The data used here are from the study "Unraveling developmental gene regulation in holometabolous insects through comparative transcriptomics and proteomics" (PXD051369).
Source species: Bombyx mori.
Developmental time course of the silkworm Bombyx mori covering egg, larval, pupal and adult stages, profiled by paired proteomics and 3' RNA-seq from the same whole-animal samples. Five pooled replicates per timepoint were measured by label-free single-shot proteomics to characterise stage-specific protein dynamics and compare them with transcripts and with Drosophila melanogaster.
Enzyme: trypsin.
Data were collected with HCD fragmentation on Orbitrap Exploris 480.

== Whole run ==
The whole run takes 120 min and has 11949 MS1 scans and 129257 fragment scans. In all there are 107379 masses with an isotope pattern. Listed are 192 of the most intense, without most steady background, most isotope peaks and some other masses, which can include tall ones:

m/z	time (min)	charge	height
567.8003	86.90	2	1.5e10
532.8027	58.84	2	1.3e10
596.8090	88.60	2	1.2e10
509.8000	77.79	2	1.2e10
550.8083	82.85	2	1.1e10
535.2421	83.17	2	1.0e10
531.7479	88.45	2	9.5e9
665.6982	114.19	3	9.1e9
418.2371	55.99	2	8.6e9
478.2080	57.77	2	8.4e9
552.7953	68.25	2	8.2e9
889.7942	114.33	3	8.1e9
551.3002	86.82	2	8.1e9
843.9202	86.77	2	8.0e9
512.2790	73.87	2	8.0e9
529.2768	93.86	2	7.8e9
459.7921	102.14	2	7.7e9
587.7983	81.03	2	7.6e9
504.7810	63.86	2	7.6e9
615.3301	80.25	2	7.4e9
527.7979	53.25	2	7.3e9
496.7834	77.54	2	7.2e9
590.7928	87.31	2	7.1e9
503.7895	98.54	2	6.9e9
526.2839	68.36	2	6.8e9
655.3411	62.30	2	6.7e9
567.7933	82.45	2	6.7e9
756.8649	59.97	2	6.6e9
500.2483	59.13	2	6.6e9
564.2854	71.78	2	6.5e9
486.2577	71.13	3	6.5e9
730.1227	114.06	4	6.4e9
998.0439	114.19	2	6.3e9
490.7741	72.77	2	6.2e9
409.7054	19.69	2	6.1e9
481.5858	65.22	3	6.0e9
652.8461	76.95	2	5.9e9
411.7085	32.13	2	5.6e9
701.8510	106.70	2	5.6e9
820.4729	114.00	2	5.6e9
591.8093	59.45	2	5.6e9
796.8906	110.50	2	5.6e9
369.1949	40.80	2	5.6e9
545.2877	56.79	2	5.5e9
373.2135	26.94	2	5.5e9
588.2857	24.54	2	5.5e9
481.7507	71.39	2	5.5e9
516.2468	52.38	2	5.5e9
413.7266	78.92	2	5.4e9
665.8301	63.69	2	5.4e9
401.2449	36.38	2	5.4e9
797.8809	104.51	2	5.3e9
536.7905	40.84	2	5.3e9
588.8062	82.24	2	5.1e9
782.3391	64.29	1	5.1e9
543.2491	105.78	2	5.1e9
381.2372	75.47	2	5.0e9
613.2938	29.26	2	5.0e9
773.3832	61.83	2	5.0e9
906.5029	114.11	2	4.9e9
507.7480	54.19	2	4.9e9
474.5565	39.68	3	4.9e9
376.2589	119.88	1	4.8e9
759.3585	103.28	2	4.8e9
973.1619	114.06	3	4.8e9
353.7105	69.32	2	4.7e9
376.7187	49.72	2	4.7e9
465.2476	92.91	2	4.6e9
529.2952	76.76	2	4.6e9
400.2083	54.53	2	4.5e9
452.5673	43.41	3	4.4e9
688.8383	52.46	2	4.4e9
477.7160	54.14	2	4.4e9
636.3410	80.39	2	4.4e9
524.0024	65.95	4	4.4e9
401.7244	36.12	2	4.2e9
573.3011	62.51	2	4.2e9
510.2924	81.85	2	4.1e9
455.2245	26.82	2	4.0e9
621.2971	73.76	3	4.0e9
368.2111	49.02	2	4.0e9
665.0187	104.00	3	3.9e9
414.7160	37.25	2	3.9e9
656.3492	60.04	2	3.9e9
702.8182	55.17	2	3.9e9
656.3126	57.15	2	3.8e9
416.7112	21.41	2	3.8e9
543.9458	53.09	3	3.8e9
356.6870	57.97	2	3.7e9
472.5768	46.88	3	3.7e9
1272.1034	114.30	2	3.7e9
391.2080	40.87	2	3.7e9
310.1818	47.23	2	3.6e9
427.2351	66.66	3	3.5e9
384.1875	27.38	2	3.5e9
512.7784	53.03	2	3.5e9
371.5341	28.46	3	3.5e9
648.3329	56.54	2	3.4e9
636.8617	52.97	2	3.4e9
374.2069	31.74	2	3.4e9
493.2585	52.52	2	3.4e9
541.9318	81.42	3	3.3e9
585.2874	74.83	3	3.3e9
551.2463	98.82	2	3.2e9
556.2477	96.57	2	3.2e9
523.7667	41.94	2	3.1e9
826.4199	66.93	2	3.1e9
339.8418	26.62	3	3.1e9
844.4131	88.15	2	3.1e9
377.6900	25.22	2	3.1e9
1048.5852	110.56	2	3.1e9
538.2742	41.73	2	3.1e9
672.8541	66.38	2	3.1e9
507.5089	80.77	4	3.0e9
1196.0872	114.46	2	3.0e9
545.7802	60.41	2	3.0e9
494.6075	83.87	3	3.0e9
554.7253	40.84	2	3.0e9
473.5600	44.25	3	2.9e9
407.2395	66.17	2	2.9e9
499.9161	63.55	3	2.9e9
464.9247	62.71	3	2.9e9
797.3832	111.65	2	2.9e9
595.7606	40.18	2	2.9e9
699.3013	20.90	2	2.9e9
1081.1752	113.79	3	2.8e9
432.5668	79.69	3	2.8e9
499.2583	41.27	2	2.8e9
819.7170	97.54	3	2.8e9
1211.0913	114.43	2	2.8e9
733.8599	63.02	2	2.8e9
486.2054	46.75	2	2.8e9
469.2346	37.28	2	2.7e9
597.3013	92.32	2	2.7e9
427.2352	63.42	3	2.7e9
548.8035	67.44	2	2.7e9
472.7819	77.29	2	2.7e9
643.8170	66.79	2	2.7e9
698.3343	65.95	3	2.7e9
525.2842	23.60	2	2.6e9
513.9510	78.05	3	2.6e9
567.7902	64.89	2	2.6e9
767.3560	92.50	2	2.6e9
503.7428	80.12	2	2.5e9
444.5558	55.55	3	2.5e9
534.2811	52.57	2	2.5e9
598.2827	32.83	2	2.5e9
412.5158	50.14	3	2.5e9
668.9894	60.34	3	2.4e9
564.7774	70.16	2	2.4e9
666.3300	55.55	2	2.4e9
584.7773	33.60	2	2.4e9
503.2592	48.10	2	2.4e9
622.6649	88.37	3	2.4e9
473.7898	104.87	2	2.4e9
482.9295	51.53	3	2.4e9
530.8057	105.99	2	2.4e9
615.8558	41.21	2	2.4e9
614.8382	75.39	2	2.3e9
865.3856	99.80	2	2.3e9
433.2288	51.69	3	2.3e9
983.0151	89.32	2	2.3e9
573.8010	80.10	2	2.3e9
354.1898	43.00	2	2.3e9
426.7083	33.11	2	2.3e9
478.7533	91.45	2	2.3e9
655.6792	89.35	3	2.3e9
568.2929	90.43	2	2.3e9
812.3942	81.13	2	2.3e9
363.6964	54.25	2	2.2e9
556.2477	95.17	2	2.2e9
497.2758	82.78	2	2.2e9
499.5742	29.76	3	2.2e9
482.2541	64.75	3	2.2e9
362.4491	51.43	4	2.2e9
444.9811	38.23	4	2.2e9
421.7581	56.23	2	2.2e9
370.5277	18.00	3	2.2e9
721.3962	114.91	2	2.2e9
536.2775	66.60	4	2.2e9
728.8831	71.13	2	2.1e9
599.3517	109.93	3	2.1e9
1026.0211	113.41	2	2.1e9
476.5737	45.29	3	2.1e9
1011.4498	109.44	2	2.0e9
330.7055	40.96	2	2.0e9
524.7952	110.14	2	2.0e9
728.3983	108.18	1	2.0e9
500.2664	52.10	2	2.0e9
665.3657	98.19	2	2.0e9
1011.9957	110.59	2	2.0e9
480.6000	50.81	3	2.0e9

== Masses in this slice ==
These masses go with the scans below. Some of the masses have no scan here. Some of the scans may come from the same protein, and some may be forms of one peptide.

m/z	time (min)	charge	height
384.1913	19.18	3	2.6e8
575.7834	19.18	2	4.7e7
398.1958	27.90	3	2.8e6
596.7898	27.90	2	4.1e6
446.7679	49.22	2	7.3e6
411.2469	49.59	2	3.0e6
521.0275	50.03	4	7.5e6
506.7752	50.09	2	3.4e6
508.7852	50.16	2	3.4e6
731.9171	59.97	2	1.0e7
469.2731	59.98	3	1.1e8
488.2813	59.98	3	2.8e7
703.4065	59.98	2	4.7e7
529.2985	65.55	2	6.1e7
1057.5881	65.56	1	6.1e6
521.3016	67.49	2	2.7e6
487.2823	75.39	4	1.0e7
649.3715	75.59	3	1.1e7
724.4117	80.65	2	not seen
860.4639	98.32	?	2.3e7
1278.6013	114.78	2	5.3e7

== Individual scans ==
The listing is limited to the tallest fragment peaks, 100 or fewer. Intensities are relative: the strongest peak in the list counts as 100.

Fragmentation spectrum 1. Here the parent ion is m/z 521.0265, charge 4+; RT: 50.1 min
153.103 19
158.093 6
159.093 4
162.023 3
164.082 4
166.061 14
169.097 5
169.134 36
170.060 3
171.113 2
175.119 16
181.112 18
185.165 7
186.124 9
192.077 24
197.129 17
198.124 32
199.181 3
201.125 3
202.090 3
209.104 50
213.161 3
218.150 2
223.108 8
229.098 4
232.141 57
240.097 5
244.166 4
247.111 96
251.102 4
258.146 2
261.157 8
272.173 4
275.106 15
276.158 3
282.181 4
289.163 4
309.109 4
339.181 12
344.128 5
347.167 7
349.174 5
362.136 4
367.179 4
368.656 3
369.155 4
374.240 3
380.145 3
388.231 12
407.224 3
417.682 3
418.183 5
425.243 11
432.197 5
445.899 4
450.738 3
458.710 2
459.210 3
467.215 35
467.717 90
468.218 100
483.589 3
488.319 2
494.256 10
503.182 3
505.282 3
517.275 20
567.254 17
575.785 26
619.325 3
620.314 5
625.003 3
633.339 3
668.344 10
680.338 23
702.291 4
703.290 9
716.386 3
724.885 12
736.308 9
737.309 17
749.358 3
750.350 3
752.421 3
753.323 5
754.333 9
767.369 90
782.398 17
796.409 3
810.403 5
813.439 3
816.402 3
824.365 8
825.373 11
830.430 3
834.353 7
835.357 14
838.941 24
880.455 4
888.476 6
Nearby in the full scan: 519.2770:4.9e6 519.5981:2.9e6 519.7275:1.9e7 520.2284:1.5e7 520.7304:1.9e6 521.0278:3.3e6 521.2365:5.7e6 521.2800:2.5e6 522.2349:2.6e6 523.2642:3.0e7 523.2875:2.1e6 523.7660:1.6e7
Explained peaks:
175.119 → y1 +R
272.173 → y2 +P
716.386 → y6
813.439 → y7 +P
407.224 → y7^2
450.738 → y8^2 +S
494.256 → y9^2 +S
575.785 → y10^2 +Y
668.344 → y11^2 +K(+57.02)
445.899 → y11^3
724.885 → y12^2 +L
483.589 → y12^3
782.398 → y13^2 +D
838.941 → y14^2 +L
888.476 → y15^2 +V
625.003 → y16^3 +P
209.104 → b2 +AH
633.339 → b6
158.093 → y1-17
796.409 → y7-17
830.430 → y14-17^2
181.112 → a2
Call: AHPVLDLK(+57.02)YSSPSSNRPR
Reliability: probable, 90%

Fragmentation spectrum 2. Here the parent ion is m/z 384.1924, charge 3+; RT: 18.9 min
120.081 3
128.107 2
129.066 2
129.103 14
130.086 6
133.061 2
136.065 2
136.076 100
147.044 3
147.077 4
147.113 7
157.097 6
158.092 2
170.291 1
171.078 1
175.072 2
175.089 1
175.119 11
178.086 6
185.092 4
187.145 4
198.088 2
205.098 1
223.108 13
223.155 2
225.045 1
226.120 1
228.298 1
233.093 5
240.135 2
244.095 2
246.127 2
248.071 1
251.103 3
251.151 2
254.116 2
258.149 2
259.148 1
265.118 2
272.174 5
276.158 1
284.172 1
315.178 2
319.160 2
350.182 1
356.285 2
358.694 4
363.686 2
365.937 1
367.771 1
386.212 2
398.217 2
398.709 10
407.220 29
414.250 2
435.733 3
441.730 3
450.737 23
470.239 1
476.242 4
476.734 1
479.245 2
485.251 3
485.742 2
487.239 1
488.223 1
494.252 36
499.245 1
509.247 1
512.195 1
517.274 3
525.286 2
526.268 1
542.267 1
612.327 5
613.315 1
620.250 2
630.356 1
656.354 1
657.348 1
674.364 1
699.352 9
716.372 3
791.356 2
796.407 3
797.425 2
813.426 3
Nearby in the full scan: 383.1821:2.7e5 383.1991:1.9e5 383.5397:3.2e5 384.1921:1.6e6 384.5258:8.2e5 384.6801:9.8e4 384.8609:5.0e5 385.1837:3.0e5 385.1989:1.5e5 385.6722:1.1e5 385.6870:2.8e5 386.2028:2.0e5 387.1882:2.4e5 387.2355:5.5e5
Relative to scan 1, the neutral mass is about 930.52 Da lighter. Recurring here: scan 1's y1, y2, y7, y7^2, y8^2 and y9^2.
Explained peaks:
175.119 → y1 +R
272.174 → y2 +P
315.178 → y5^2 +SNR
358.694 → y6^2 +S
813.426 → y7 +P
407.220 → y7^2
450.737 → y8^2 +S
494.252 → y9^2 +S
251.103 → b2 +YS
158.092 → y1-17
525.286 → y4-17
612.327 → y5-17
699.352 → y6-17
350.182 → y6-17^2
796.407 → y7-17
398.217 → y7-18^2
398.709 → y7-17^2
441.730 → y8-18^2
485.251 → y9-18^2
485.742 → y9-17^2
233.093 → b2-18
223.108 → a2
147.077 → int(SS-28)
157.097 → int(SP-28)
175.072 → int(SS)
185.092 → int(SP)
542.267 → int(PSSNR)
136.076 → imm. Y
Call: YSSPSSNRPR
Reliability: confident, 99%

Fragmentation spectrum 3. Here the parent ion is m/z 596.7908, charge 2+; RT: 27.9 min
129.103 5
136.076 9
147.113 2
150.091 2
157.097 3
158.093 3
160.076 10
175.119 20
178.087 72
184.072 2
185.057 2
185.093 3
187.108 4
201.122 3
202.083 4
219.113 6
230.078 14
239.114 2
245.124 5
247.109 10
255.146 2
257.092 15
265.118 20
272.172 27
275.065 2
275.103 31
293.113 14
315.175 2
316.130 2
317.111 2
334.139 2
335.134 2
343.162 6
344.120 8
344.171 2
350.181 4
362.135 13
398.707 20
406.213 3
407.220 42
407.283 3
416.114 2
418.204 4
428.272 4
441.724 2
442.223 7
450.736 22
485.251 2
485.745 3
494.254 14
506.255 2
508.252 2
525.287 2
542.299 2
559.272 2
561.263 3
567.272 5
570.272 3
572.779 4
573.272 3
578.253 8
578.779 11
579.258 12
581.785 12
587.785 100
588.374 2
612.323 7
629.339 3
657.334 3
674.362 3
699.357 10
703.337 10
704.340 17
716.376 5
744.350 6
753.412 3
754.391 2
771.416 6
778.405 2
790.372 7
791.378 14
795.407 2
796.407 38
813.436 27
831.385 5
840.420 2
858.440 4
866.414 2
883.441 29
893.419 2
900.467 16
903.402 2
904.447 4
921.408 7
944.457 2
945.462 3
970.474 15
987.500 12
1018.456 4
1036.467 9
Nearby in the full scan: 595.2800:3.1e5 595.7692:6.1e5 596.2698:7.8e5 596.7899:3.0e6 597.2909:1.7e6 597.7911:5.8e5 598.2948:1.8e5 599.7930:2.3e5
Relative to scan 2, the neutral mass is about 42.01 Da heavier. The peaks in common include that scan's y1, y2, y5^2, y7, y7^2, y8^2 and y9^2. Moved by the same mass: scan 2's b2 to 293.113.
Explained peaks:
175.119 → y1 +R
272.172 → y2 +P
428.272 → y3 +R
629.339 → y5 +SN
315.175 → y5^2
716.376 → y6 +S
813.436 → y7 +P
407.220 → y7^2
900.467 → y8 +S
450.736 → y8^2
987.500 → y9 +S
494.254 → y9^2
293.113 → b2 +(+42.01)-YS
921.408 → b8
1018.456 → b9 +P
158.093 → y1-17
255.146 → y2-17
525.287 → y4-17
612.323 → y5-17
699.357 → y6-17
350.181 → y6-17^2
795.407 → y7-18
796.407 → y7-17
398.707 → y7-17^2
883.441 → y8-17
441.724 → y8-18^2
442.223 → y8-17^2
970.474 → y9-17
485.251 → y9-18^2
485.745 → y9-17^2
275.103 → b2-18
362.135 → b3-18
903.402 → b8-18
178.087 → a1
265.118 → a2
587.785 → prec-18^2
157.097 → int(SP-28)
184.072 → int(SN-18)
185.093 → int(SP)
202.083 → int(SN)
136.076 → imm. Y
Call: (+42.01)-YSSPSSNRPR
Reliability: probable, 90%

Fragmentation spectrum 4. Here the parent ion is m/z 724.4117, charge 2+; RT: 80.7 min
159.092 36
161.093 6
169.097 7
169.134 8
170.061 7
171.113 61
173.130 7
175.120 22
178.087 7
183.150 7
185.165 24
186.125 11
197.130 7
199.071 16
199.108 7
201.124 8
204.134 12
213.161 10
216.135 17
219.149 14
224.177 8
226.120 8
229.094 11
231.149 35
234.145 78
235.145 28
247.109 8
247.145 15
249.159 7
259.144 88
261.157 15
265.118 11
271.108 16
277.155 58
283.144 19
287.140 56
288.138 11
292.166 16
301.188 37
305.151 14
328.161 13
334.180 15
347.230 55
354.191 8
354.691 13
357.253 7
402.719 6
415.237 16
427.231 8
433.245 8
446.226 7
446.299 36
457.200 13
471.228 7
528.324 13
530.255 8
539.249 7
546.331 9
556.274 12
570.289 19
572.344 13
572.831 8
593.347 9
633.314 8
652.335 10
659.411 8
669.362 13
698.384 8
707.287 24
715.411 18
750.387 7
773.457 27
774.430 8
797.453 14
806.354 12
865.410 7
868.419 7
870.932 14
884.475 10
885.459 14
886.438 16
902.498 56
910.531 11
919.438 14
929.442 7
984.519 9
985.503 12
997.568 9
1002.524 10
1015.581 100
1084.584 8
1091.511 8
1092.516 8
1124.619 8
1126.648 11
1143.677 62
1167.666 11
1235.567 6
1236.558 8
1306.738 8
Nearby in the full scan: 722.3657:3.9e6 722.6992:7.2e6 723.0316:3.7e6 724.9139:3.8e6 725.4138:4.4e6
Explained peaks:
234.145 → y2 +SK
347.230 → y3 +L
446.299 → y4 +V
659.411 → y6 +NV
773.457 → y7 +N
902.498 → y8 +E
1015.581 → y9 +L
1143.677 → y10 +K
572.344 → y10^2
1306.738 → y11 +Y
305.151 → b2 +(+42.01)-VY
433.245 → b3 +K
546.331 → b4 +L
1002.524 → b8
216.135 → y2-18
997.568 → y9-18
1126.648 → y10-17
287.140 → b2-18
415.237 → b3-18
528.324 → b4-18
886.438 → b7-17
984.519 → b8-18
985.503 → b8-17
277.155 → a2
715.411 → prec-18^2
173.130 → int(LS-28)
185.165 → int(VL-28)
201.124 → int(LS)
213.161 → int(VL)
229.094 → int(NN)
292.166 → int(YK)
328.161 → int(NNV)
427.231 → int(NNVV)
Call: (+42.01)-VYKLENNVVLSK
Reliability: likely, 65%

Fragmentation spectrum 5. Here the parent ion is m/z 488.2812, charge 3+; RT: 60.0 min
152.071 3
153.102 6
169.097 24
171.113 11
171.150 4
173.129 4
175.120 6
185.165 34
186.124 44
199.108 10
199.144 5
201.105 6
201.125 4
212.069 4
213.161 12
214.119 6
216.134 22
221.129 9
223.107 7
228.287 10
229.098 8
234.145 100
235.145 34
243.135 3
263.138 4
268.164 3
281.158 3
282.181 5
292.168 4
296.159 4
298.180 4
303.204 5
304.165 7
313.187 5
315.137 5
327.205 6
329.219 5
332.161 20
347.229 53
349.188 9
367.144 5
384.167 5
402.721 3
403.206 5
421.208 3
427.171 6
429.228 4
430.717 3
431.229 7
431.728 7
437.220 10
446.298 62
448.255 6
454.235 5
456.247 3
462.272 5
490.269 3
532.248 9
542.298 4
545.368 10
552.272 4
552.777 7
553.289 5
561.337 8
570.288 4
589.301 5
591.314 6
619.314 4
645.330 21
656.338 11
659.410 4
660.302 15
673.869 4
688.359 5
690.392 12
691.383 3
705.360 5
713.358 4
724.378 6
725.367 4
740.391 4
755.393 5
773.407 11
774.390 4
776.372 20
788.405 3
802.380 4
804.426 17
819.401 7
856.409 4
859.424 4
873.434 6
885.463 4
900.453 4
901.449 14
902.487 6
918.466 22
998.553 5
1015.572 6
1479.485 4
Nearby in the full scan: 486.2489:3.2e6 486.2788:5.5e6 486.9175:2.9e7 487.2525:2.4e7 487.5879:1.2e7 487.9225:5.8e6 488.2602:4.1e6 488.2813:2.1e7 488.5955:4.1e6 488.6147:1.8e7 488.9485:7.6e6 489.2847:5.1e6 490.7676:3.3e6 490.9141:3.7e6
Explained peaks:
234.145 → y2 +SK
347.229 → y3 +L
446.298 → y4 +V
545.368 → y5 +V
659.410 → y6 +N
902.487 → y8 +EN
1015.572 → y9 +L
263.138 → b2 +VY
448.255 → b3 +K(+57.02)
561.337 → b4 +L
690.392 → b5 +E
804.426 → b6 +N
402.721 → b6^2
918.466 → b7 +N
216.134 → y2-18
329.219 → y3-18
885.463 → y8-17
998.553 → y9-17
673.869 → y11-17^2
431.229 → b3-17
900.453 → b7-18
901.449 → b7-17
235.145 → a2
171.150 → int(VV-28)
173.129 → int(LS-28)
185.165 → int(VL-28)
186.124 → int(NV-28)
199.144 → int(VV)
201.125 → int(LS)
213.161 → int(VL)
214.119 → int(NV)
243.135 → int(LE)
313.187 → int(NVV)
349.188 → int(YK(+57.02))
462.272 → int(YK(+57.02)L)
542.298 → int(K(+57.02)LEN)
591.314 → int(YK(+57.02)LE)
Call: VYK(+57.02)LENNVVLSK
Reliability: likely, 80%
Other candidates: (+57.02)-VYKLENNVVLSK [unlikely, 5%]
Positional isomers that this scan does not fully resolve.

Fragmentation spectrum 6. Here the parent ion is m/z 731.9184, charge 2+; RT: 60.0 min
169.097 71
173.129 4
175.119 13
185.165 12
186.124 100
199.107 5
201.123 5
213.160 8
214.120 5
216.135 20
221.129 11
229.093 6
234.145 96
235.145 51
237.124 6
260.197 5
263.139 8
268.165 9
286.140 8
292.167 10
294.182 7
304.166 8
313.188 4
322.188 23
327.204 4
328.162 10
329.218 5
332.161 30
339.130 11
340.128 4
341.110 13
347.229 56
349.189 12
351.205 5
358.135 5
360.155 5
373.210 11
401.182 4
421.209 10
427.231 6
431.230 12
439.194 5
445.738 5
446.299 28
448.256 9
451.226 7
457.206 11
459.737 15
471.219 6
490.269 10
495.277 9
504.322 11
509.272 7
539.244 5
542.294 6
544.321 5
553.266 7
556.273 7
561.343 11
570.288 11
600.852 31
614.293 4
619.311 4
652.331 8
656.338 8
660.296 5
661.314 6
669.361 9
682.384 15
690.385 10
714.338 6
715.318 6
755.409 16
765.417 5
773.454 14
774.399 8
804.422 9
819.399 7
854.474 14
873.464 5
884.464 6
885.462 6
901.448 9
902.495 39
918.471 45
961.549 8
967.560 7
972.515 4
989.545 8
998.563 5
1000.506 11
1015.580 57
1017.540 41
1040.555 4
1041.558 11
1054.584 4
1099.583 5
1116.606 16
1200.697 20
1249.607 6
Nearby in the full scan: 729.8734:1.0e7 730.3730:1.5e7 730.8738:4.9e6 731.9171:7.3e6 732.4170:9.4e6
Explained peaks:
234.145 → y2 +SK
347.229 → y3 +L
446.299 → y4 +V
773.454 → y7 +NNV
902.495 → y8 +E
1015.580 → y9 +L
1200.697 → y10 +K(+57.02)
600.852 → y10^2
682.384 → y11^2 +Y
263.139 → b2 +VY
448.256 → b3 +K(+57.02)
561.343 → b4 +L
690.385 → b5 +E
804.422 → b6 +N
918.471 → b7 +N
459.737 → b7^2
1017.540 → b8 +V
509.272 → b8^2
1116.606 → b9 +V
216.135 → y2-18
329.218 → y3-18
885.462 → y8-17
998.563 → y9-17
431.230 → b3-17
901.448 → b7-17
451.226 → b7-17^2
1000.506 → b8-17
1099.583 → b9-17
235.145 → a2
989.545 → a8
173.129 → int(LS-28)
185.165 → int(VL-28)
186.124 → int(NV-28)
201.123 → int(LS)
213.160 → int(VL)
214.120 → int(NV)
229.093 → int(NN)
313.188 → int(NVV)
328.162 → int(NNV)
340.128 → int(ENN-18)
349.189 → int(YK(+57.02))
358.135 → int(ENN)
427.231 → int(NNVV)
457.206 → int(ENNV)
471.219 → int(LENN)
542.294 → int(K(+57.02)LEN)
Call: VYK(+57.02)LENNVVLSK
Reliability: probable, 90%

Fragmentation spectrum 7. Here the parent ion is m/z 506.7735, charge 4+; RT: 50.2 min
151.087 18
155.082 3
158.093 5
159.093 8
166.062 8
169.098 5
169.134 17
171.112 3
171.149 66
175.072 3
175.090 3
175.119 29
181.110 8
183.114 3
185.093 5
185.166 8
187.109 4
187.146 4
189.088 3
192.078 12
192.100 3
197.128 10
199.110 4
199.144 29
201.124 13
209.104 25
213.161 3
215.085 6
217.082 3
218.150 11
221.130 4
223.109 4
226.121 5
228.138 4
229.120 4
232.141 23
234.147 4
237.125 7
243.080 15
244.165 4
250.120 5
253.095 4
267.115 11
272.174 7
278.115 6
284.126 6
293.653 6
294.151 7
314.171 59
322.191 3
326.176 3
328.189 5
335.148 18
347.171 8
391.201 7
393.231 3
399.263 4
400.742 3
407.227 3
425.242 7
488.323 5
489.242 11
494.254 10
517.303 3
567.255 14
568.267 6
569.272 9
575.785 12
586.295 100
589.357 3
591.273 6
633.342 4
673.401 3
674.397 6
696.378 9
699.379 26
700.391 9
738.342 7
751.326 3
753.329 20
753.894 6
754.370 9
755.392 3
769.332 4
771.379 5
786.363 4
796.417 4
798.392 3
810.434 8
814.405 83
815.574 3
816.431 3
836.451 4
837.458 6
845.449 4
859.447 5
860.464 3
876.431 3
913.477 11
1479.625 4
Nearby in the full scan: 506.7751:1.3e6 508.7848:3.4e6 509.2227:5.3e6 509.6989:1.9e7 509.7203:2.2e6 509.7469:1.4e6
Relative to scan 1, the neutral mass is about 57.01 Da lighter. The peaks in common include scan 1's b2, b6, y1, y2, y7^2, y9^2 and y10^2. Moved by the same mass, divided by the ion's charge: scan 1's y12^2 to 696.378, y13^2 to 753.894, y14^2 to 810.434.
Explained peaks:
175.119 → y1 +R
272.174 → y2 +P
407.227 → y7^2
494.254 → y9^2 +SS
575.785 → y10^2 +Y
696.378 → y12^2 +LK
753.894 → y13^2 +D
810.434 → y14^2 +L
209.104 → b2 +AH
633.342 → b6
158.093 → y1-17
796.417 → y7-17
181.110 → a2
Call: AHPVLDLKYSSPSSNRPR
Reliability: probable, 90%

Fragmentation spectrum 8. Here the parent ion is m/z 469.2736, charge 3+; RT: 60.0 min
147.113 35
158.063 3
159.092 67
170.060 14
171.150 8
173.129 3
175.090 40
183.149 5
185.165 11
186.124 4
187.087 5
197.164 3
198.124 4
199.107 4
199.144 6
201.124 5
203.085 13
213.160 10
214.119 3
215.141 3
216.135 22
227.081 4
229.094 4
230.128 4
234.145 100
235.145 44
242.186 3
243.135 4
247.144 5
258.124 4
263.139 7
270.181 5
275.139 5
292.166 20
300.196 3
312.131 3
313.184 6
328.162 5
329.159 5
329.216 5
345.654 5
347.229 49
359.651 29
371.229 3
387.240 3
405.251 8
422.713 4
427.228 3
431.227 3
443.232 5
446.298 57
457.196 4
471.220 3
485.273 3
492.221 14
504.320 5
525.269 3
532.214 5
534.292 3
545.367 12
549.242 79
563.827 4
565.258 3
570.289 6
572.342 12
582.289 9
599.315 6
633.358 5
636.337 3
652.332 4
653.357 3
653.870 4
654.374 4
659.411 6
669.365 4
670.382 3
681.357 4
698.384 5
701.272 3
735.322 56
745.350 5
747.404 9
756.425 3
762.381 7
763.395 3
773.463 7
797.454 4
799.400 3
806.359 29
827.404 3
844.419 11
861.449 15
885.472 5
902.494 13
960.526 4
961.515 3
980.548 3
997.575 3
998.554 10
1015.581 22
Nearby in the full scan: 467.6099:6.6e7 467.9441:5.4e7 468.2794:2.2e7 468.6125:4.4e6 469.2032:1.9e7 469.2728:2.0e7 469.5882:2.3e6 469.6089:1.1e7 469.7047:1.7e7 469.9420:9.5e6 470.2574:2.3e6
Against scan 6, this peptide measures about 57.02 Da lighter. Shared peaks include scan 6's b2, y2, y3, y4, y8 and y9. Shifted by that mass, divided by the ion's charge: that scan's b4 to 504.320, b5 to 633.358, b6 to 747.404, b7 to 861.449, b7^2 to 431.227.
Explained peaks:
147.113 → y1 +K
234.145 → y2 +S
347.229 → y3 +L
446.298 → y4 +V
545.367 → y5 +V
659.411 → y6 +N
902.494 → y8 +EN
1015.581 → y9 +L
572.342 → y10^2 +K
653.870 → y11^2 +Y
263.139 → b2 +VY
504.320 → b4 +KL
633.358 → b5 +E
747.404 → b6 +N
861.449 → b7 +N
431.227 → b7^2
960.526 → b8 +V
216.135 → y2-18
329.216 → y3-18
215.141 → y4-17^2
756.425 → y7-17
885.472 → y8-17
997.575 → y9-18
998.554 → y9-17
563.827 → y10-17^2
844.419 → b7-17
422.713 → b7-17^2
235.145 → a2
171.150 → int(VV-28)
173.129 → int(LS-28)
185.165 → int(VL-28)
186.124 → int(NV-28)
199.144 → int(VV)
201.124 → int(LS)
213.160 → int(VL)
214.119 → int(NV)
229.094 → int(NN)
242.186 → int(KL)
243.135 → int(LE)
292.166 → int(YK)
328.162 → int(NNV)
371.229 → int(KLE)
405.251 → int(YKL)
427.228 → int(NNVV)
471.220 → int(LENN)
485.273 → int(KLEN)
534.292 → int(YKLE)
654.374 → y11^2 13C
Call: VYKLENNVVLSK
Reliability: confident, 99%

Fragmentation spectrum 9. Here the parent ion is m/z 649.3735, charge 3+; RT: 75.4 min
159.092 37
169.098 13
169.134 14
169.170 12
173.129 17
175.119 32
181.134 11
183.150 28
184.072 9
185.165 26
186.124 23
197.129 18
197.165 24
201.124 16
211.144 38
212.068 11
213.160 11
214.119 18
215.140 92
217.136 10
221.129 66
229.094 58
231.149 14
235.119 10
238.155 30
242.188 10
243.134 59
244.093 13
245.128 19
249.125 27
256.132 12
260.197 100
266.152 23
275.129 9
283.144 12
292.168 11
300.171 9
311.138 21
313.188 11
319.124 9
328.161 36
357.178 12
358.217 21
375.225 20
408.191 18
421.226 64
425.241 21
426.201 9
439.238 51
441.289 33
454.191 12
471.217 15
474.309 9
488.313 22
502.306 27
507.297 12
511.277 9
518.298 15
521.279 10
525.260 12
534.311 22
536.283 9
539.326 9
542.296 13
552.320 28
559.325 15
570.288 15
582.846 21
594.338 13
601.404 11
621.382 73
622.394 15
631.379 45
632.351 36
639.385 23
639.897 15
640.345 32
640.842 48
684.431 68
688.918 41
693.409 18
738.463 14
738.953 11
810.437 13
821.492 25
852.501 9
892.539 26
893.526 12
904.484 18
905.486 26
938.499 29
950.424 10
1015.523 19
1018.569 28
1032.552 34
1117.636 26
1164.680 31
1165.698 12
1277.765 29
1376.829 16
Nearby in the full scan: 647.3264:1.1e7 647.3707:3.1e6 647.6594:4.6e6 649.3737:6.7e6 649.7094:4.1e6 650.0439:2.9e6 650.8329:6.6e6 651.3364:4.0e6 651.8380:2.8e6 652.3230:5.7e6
Explained peaks:
260.197 → y2 +LK
375.225 → y3 +D
488.313 → y4 +L
684.431 → y6 +PV
821.492 → y7 +H
892.539 → y8 +A
539.326 → y9^2 +K(+57.02)
1164.680 → y10 +S
582.846 → y10^2
1277.765 → y11 +L
639.385 → y11^2
1376.829 → y12 +V
688.918 → y12^2
738.463 → y13^2 +V
852.501 → y15^2 +NN
243.134 → b2 +LE
357.178 → b3 +N
471.217 → b4 +N
570.288 → b5 +V
242.188 → y2-18
454.191 → b4-17
215.140 → a2
542.296 → a5
313.188 → int(NVV)
328.161 → int(NNV)
425.241 → int(PVLD)
Call: LENNVVLSK(+57.02)AHPVLDLK
Reliability: probable, 90%

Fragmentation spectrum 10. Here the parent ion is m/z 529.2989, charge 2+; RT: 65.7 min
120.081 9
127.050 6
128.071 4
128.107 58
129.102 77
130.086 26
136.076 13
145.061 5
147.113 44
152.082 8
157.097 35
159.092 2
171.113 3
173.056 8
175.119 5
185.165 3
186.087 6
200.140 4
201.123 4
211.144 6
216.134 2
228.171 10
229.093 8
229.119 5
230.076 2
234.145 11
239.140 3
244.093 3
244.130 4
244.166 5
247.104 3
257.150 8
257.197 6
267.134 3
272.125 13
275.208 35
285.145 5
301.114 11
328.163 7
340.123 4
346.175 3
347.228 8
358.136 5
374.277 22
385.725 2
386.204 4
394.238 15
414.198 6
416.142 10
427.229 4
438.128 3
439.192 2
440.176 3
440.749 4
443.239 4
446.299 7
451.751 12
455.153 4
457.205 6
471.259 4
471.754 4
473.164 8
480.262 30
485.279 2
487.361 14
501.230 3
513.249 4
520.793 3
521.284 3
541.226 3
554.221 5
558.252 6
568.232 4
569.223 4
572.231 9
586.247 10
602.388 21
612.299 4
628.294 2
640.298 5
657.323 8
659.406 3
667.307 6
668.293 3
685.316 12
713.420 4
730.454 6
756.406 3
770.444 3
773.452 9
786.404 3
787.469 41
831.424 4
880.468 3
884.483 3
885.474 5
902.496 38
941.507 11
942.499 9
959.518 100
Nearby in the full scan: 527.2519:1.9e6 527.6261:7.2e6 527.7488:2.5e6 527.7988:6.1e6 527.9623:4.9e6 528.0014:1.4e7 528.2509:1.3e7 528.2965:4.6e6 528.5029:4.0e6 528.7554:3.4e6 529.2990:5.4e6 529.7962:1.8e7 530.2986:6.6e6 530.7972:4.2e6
Against scan 8, the neutral mass is about 348.22 Da lighter. Recurring here: that scan's y1, y2, y3, y4, y6 and y8. Moved by the same mass: scan 8's b5 to 285.145 (b2 here), b8 to 612.299 (b5 here).
Explained peaks:
147.113 → y1 +K
234.145 → y2 +S
347.228 → y3 +L
446.299 → y4 +V
659.406 → y6 +NV
773.452 → y7 +N
902.496 → y8 +E
451.751 → y8^2
285.145 → b2 +(+42.01)-LE
612.299 → b5 +NNV
129.102 → y1-18
130.086 → y1-17
216.134 → y2-18
884.483 → y8-18
885.474 → y8-17
443.239 → y8-17^2
267.134 → b2-18
128.107 → a1
257.150 → a2
328.163 → int(NNV)
340.123 → int(ENN-18)
358.136 → int(ENN)
427.229 → int(NNVV)
457.205 → int(ENNV)
Call: (+42.01)-LENNVVLSK
Reliability: probable, 90%

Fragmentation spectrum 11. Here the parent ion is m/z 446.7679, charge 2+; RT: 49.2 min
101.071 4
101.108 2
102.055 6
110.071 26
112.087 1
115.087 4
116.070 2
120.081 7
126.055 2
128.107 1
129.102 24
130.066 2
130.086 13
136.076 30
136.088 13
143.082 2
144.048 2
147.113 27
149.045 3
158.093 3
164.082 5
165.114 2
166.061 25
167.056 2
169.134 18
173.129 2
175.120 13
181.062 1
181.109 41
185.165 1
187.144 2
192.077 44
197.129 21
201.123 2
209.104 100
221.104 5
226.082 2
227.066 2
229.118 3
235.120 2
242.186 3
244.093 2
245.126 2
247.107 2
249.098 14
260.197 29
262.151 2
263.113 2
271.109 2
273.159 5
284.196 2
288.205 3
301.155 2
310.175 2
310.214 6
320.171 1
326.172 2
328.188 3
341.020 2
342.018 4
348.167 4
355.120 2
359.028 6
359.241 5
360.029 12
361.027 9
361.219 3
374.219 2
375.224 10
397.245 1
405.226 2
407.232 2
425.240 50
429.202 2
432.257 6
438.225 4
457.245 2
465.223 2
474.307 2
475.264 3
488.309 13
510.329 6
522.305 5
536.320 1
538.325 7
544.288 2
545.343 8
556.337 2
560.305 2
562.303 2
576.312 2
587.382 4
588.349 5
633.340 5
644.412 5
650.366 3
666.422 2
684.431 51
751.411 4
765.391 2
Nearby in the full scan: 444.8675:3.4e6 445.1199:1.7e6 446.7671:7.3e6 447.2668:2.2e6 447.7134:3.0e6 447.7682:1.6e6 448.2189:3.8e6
Relative to scan 9, this peptide measures about 1053.58 Da lighter. Shared peaks include scan 9's y2, y3, y4 and y6.
Explained peaks:
147.113 → y1 +K
260.197 → y2 +L
375.224 → y3 +D
488.309 → y4 +L
587.382 → y5 +V
684.431 → y6 +P
209.104 → b2 +AH
405.226 → b4 +PV
633.340 → b6 +LD
129.102 → y1-18
130.086 → y1-17
242.186 → y2-18
666.422 → y6-18
181.109 → a2
310.214 → int(PVL)
328.188 → int(VLD)
425.240 → int(PVLD)
538.325 → int(PVLDL)
101.108 → imm. K
110.071 → imm. H
Call: AHPVLDLK
Reliability: confident, 99%
Further peaks fit a co-eluting peptide: AAYNLVSR, 2+, precursor 447.25. Ions: b2 143.082, y1 175.120, y2 262.151, y3 361.219, y4 474.307, y5 588.349, y6 751.411

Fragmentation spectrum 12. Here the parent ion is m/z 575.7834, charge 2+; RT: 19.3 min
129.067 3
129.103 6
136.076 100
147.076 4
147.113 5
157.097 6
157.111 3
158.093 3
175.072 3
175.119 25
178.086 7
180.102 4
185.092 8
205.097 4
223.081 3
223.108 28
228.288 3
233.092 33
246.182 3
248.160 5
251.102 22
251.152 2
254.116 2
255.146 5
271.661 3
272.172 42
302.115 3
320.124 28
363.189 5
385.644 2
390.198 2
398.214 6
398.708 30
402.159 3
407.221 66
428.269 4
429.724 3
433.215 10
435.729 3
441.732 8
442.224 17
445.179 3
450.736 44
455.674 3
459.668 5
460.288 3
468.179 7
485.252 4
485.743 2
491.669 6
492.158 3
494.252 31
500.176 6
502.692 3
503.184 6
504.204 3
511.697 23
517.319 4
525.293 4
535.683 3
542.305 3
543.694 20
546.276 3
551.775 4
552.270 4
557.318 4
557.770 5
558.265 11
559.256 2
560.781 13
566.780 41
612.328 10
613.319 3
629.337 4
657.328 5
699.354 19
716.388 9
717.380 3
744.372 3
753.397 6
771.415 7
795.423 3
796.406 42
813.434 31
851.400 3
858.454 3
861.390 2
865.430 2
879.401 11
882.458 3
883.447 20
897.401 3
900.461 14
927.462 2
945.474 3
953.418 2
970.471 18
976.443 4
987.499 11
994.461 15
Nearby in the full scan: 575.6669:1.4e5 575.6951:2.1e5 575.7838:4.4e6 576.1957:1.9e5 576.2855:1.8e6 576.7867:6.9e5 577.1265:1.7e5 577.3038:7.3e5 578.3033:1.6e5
The same neutral mass as scan 2, in a different charge state and at about the same time. The peaks in common include scan 2's b2, y1, y2, y7, y7^2, y8^2 and y9^2.
Explained peaks:
175.119 → y1 +R
272.172 → y2 +P
428.269 → y3 +R
716.388 → y6 +SSN
813.434 → y7 +P
407.221 → y7^2
900.461 → y8 +S
450.736 → y8^2
987.499 → y9 +S
494.252 → y9^2
251.102 → b2 +YS
879.401 → b8
976.443 → b9 +P
158.093 → y1-17
255.146 → y2-17
525.293 → y4-17
612.328 → y5-17
699.354 → y6-17
795.423 → y7-18
796.406 → y7-17
398.214 → y7-18^2
398.708 → y7-17^2
882.458 → y8-18
883.447 → y8-17
441.732 → y8-18^2
442.224 → y8-17^2
970.471 → y9-17
485.252 → y9-18^2
485.743 → y9-17^2
233.092 → b2-18
320.124 → b3-18
504.204 → b5-18
861.390 → b8-18
223.108 → a2
851.400 → a8
566.780 → prec-18^2
147.076 → int(SS-28)
157.097 → int(SP-28)
175.072 → int(SS)
185.092 → int(SP)
136.076 → imm. Y
Call: YSSPSSNRPR
Reliability: confident, 99%

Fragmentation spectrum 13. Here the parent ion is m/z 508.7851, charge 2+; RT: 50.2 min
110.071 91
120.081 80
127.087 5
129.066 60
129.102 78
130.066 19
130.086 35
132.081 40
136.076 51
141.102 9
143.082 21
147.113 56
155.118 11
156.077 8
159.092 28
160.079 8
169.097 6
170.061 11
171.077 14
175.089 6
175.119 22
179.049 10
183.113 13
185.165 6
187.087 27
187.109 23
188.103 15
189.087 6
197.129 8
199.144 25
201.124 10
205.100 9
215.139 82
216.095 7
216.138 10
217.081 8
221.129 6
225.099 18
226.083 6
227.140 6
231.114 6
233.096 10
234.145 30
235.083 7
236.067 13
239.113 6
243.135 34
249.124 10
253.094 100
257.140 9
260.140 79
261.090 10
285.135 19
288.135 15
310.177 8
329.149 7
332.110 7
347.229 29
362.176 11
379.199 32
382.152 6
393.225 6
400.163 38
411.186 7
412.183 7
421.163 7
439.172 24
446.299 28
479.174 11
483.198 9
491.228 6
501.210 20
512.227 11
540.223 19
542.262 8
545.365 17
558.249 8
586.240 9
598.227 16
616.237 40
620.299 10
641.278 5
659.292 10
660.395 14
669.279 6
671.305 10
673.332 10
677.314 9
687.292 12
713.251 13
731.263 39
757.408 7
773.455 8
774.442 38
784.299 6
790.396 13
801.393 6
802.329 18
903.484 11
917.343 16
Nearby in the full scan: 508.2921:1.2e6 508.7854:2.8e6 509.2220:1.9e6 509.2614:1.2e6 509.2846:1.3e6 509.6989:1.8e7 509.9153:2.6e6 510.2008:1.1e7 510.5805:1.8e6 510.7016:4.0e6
Compared with scan 10, this peptide measures about 41.03 Da lighter. The peaks in common include scan 10's y1, y2, y3 and y4.
Explained peaks:
147.113 → y1 +K
234.145 → y2 +S
347.229 → y3 +L
446.299 → y4 +V
545.365 → y5 +V
660.395 → y6 +N(+0.98)
774.442 → y7 +N
903.484 → y8 +E
243.135 → b2 +LE
129.102 → y1-18
130.086 → y1-17
216.138 → y2-18
757.408 → y7-17
215.139 → a2
Call: LENN(+0.98)VVLSK
Reliability: confident, 98%

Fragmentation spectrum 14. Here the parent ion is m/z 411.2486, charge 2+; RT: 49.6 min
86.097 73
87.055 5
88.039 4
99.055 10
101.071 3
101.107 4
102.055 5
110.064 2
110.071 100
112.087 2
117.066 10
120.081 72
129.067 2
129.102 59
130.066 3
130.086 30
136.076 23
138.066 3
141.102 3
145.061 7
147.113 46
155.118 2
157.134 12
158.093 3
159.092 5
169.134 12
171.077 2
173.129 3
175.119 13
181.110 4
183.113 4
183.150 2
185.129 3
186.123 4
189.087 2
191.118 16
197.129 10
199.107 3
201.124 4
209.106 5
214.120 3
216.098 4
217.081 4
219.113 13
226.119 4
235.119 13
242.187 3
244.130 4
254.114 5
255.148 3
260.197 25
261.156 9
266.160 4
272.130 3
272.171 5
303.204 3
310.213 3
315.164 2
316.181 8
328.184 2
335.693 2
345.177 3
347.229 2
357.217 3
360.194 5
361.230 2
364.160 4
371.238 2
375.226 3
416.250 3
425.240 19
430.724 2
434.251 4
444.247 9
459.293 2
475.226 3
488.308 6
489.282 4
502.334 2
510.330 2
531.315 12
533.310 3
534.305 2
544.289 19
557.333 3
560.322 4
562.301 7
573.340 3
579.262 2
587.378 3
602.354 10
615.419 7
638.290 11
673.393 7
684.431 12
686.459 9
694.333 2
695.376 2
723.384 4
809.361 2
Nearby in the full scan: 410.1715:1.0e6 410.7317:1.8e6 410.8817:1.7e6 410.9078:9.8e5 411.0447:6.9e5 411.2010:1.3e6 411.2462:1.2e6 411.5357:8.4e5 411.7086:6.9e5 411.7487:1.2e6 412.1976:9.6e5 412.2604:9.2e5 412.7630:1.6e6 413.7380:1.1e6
Relative to scan 11, the neutral mass is about 71.04 Da lighter. The peaks in common include scan 11's y1, y2, y3, y4, y5 and y6. Moved by the same mass: scan 11's b6 to 562.301 (b5 here).
Explained peaks:
147.113 → y1 +K
260.197 → y2 +L
375.226 → y3 +D
488.308 → y4 +L
587.378 → y5 +V
684.431 → y6 +P
235.119 → b2 +HP
562.301 → b5 +VLD
129.102 → y1-18
130.086 → y1-17
242.187 → y2-18
357.217 → y3-18
316.181 → b3-18
544.289 → b5-18
534.305 → a5
310.213 → int(PVL)
328.184 → int(VLD)
425.240 → int(PVLD)
86.097 → imm. L/I
88.039 → imm. D
101.107 → imm. K
110.071 → imm. H
Call: HPVLDLK
Reliability: confident, 99%

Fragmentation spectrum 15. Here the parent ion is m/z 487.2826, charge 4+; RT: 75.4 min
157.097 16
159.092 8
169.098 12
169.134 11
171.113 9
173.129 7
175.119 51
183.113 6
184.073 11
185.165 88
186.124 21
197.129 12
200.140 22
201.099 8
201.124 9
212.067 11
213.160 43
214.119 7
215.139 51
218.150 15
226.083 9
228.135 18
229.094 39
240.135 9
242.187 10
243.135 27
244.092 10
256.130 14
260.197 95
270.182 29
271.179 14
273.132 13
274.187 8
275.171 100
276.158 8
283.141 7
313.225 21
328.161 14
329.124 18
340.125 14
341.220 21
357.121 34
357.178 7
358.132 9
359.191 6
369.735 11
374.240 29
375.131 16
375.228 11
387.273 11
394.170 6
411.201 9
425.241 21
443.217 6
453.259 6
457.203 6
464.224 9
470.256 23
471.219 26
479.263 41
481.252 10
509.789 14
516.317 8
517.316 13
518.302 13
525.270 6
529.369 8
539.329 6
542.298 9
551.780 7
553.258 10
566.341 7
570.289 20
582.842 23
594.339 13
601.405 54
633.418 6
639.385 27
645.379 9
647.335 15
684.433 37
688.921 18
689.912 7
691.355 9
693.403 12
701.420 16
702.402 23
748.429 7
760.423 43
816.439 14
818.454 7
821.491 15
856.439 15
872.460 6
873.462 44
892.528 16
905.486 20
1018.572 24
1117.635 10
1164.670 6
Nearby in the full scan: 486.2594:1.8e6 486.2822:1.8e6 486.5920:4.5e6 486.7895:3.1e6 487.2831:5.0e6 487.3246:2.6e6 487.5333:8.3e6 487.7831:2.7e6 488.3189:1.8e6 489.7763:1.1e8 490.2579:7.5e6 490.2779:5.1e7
Same neutral mass as scan 9, at another charge and at about the same time. Recurring here: scan 9's y6, y7, y8, y9^2, y10, y10^2, y11^2 and y12^2.
Explained peaks:
260.197 → y2 +LK
375.228 → y3 +D
684.433 → y6 +PVL
821.491 → y7 +H
892.528 → y8 +A
539.329 → y9^2 +K(+57.02)
1164.670 → y10 +S
582.842 → y10^2
639.385 → y11^2 +L
688.921 → y12^2 +V
243.135 → b2 +LE
357.178 → b3 +N
471.219 → b4 +N
570.289 → b5 +V
242.187 → y2-18
553.258 → b5-17
215.139 → a2
542.298 → a5
328.161 → int(NNV)
425.241 → int(PVLD)
457.203 → int(ENNV)
481.252 → int(SK(+57.02)AH)
Call: LENNVVLSK(+57.02)AHPVLDLK
Reliability: probable, 90%

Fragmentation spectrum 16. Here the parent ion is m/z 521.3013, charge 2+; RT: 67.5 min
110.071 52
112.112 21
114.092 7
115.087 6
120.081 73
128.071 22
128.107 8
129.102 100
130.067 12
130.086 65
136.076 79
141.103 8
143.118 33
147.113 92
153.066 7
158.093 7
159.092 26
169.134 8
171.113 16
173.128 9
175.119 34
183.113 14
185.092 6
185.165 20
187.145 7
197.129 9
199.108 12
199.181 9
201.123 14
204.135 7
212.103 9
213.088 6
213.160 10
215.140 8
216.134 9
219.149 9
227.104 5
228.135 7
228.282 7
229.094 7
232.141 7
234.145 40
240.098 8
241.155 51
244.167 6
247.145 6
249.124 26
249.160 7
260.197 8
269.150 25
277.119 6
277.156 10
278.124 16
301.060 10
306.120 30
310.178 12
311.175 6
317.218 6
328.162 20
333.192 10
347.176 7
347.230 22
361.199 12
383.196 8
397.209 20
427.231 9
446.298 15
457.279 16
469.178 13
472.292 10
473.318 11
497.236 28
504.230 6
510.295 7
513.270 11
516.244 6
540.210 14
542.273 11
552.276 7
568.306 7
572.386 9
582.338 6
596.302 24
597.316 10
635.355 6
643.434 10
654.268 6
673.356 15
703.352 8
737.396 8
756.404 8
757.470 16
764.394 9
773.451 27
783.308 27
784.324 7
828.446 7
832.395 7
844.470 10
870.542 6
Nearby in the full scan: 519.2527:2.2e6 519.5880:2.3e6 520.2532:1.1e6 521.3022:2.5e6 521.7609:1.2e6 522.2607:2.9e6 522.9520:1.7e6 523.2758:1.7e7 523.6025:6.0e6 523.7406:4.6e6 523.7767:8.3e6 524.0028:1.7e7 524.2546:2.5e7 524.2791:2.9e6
Relative to scan 10, this peptide measures about 16.00 Da lighter. Recurring here: that scan's y1, y2, y3, y4 and y7. Moved by the same mass: that scan's b2 to 269.150, b5 to 596.302.
Explained peaks:
147.113 → y1 +K
234.145 → y2 +S
347.230 → y3 +L
446.298 → y4 +V
773.451 → y7 +NNV
269.150 → b2 +(+26.02)-LE
383.196 → b3 +N
497.236 → b4 +N
596.302 → b5 +V
129.102 → y1-18
130.086 → y1-17
216.134 → y2-18
215.140 → y4-17^2
112.112 → a1
241.155 → a2
568.306 → a5
328.162 → int(NNV)
427.231 → int(NNVV)
Call: (+26.02)-LENNVVLSK
Reliability: probable, 90%

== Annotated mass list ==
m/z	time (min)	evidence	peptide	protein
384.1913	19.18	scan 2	YSSPSSNRPR	I
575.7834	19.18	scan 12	YSSPSSNRPR	I
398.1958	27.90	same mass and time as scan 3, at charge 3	(+42.01)-YSSPSSNRPR	I
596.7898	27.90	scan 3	(+42.01)-YSSPSSNRPR	I
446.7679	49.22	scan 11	AHPVLDLK	I
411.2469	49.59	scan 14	HPVLDLK	I
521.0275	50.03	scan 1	AHPVLDLK(+57.02)YSSPSSNRPR	I
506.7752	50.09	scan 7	AHPVLDLKYSSPSSNRPR	I
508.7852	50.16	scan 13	LENN(+0.98)VVLSK	I
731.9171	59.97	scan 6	VYK(+57.02)LENNVVLSK	I
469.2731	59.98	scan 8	VYKLENNVVLSK	I
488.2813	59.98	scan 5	VYK(+57.02)LENNVVLSK (site uncertain)	I
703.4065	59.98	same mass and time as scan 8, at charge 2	VYKLENNVVLSK	I
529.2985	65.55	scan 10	(+42.01)-LENNVVLSK	I
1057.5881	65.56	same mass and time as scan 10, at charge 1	(+42.01)-LENNVVLSK	I
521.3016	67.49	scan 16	(+26.02)-LENNVVLSK	I
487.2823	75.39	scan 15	LENNVVLSK(+57.02)AHPVLDLK	I
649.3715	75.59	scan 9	LENNVVLSK(+57.02)AHPVLDLK	I
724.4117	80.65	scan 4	(+42.01)-VYKLENNVVLSK (uncertain)	I, if the peptide is right
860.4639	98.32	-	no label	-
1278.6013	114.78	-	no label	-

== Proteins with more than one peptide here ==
- Scans 1, 2, 3, 5, 6, 7, 8, 9, 10, 11, 12, 13, 14, 15 and 16: 7 peptides of Apolipophorin protein (I, G1UIS8). These scans cover residues 1865-1894 of its 3317 residues. Scan 4 may belong here too.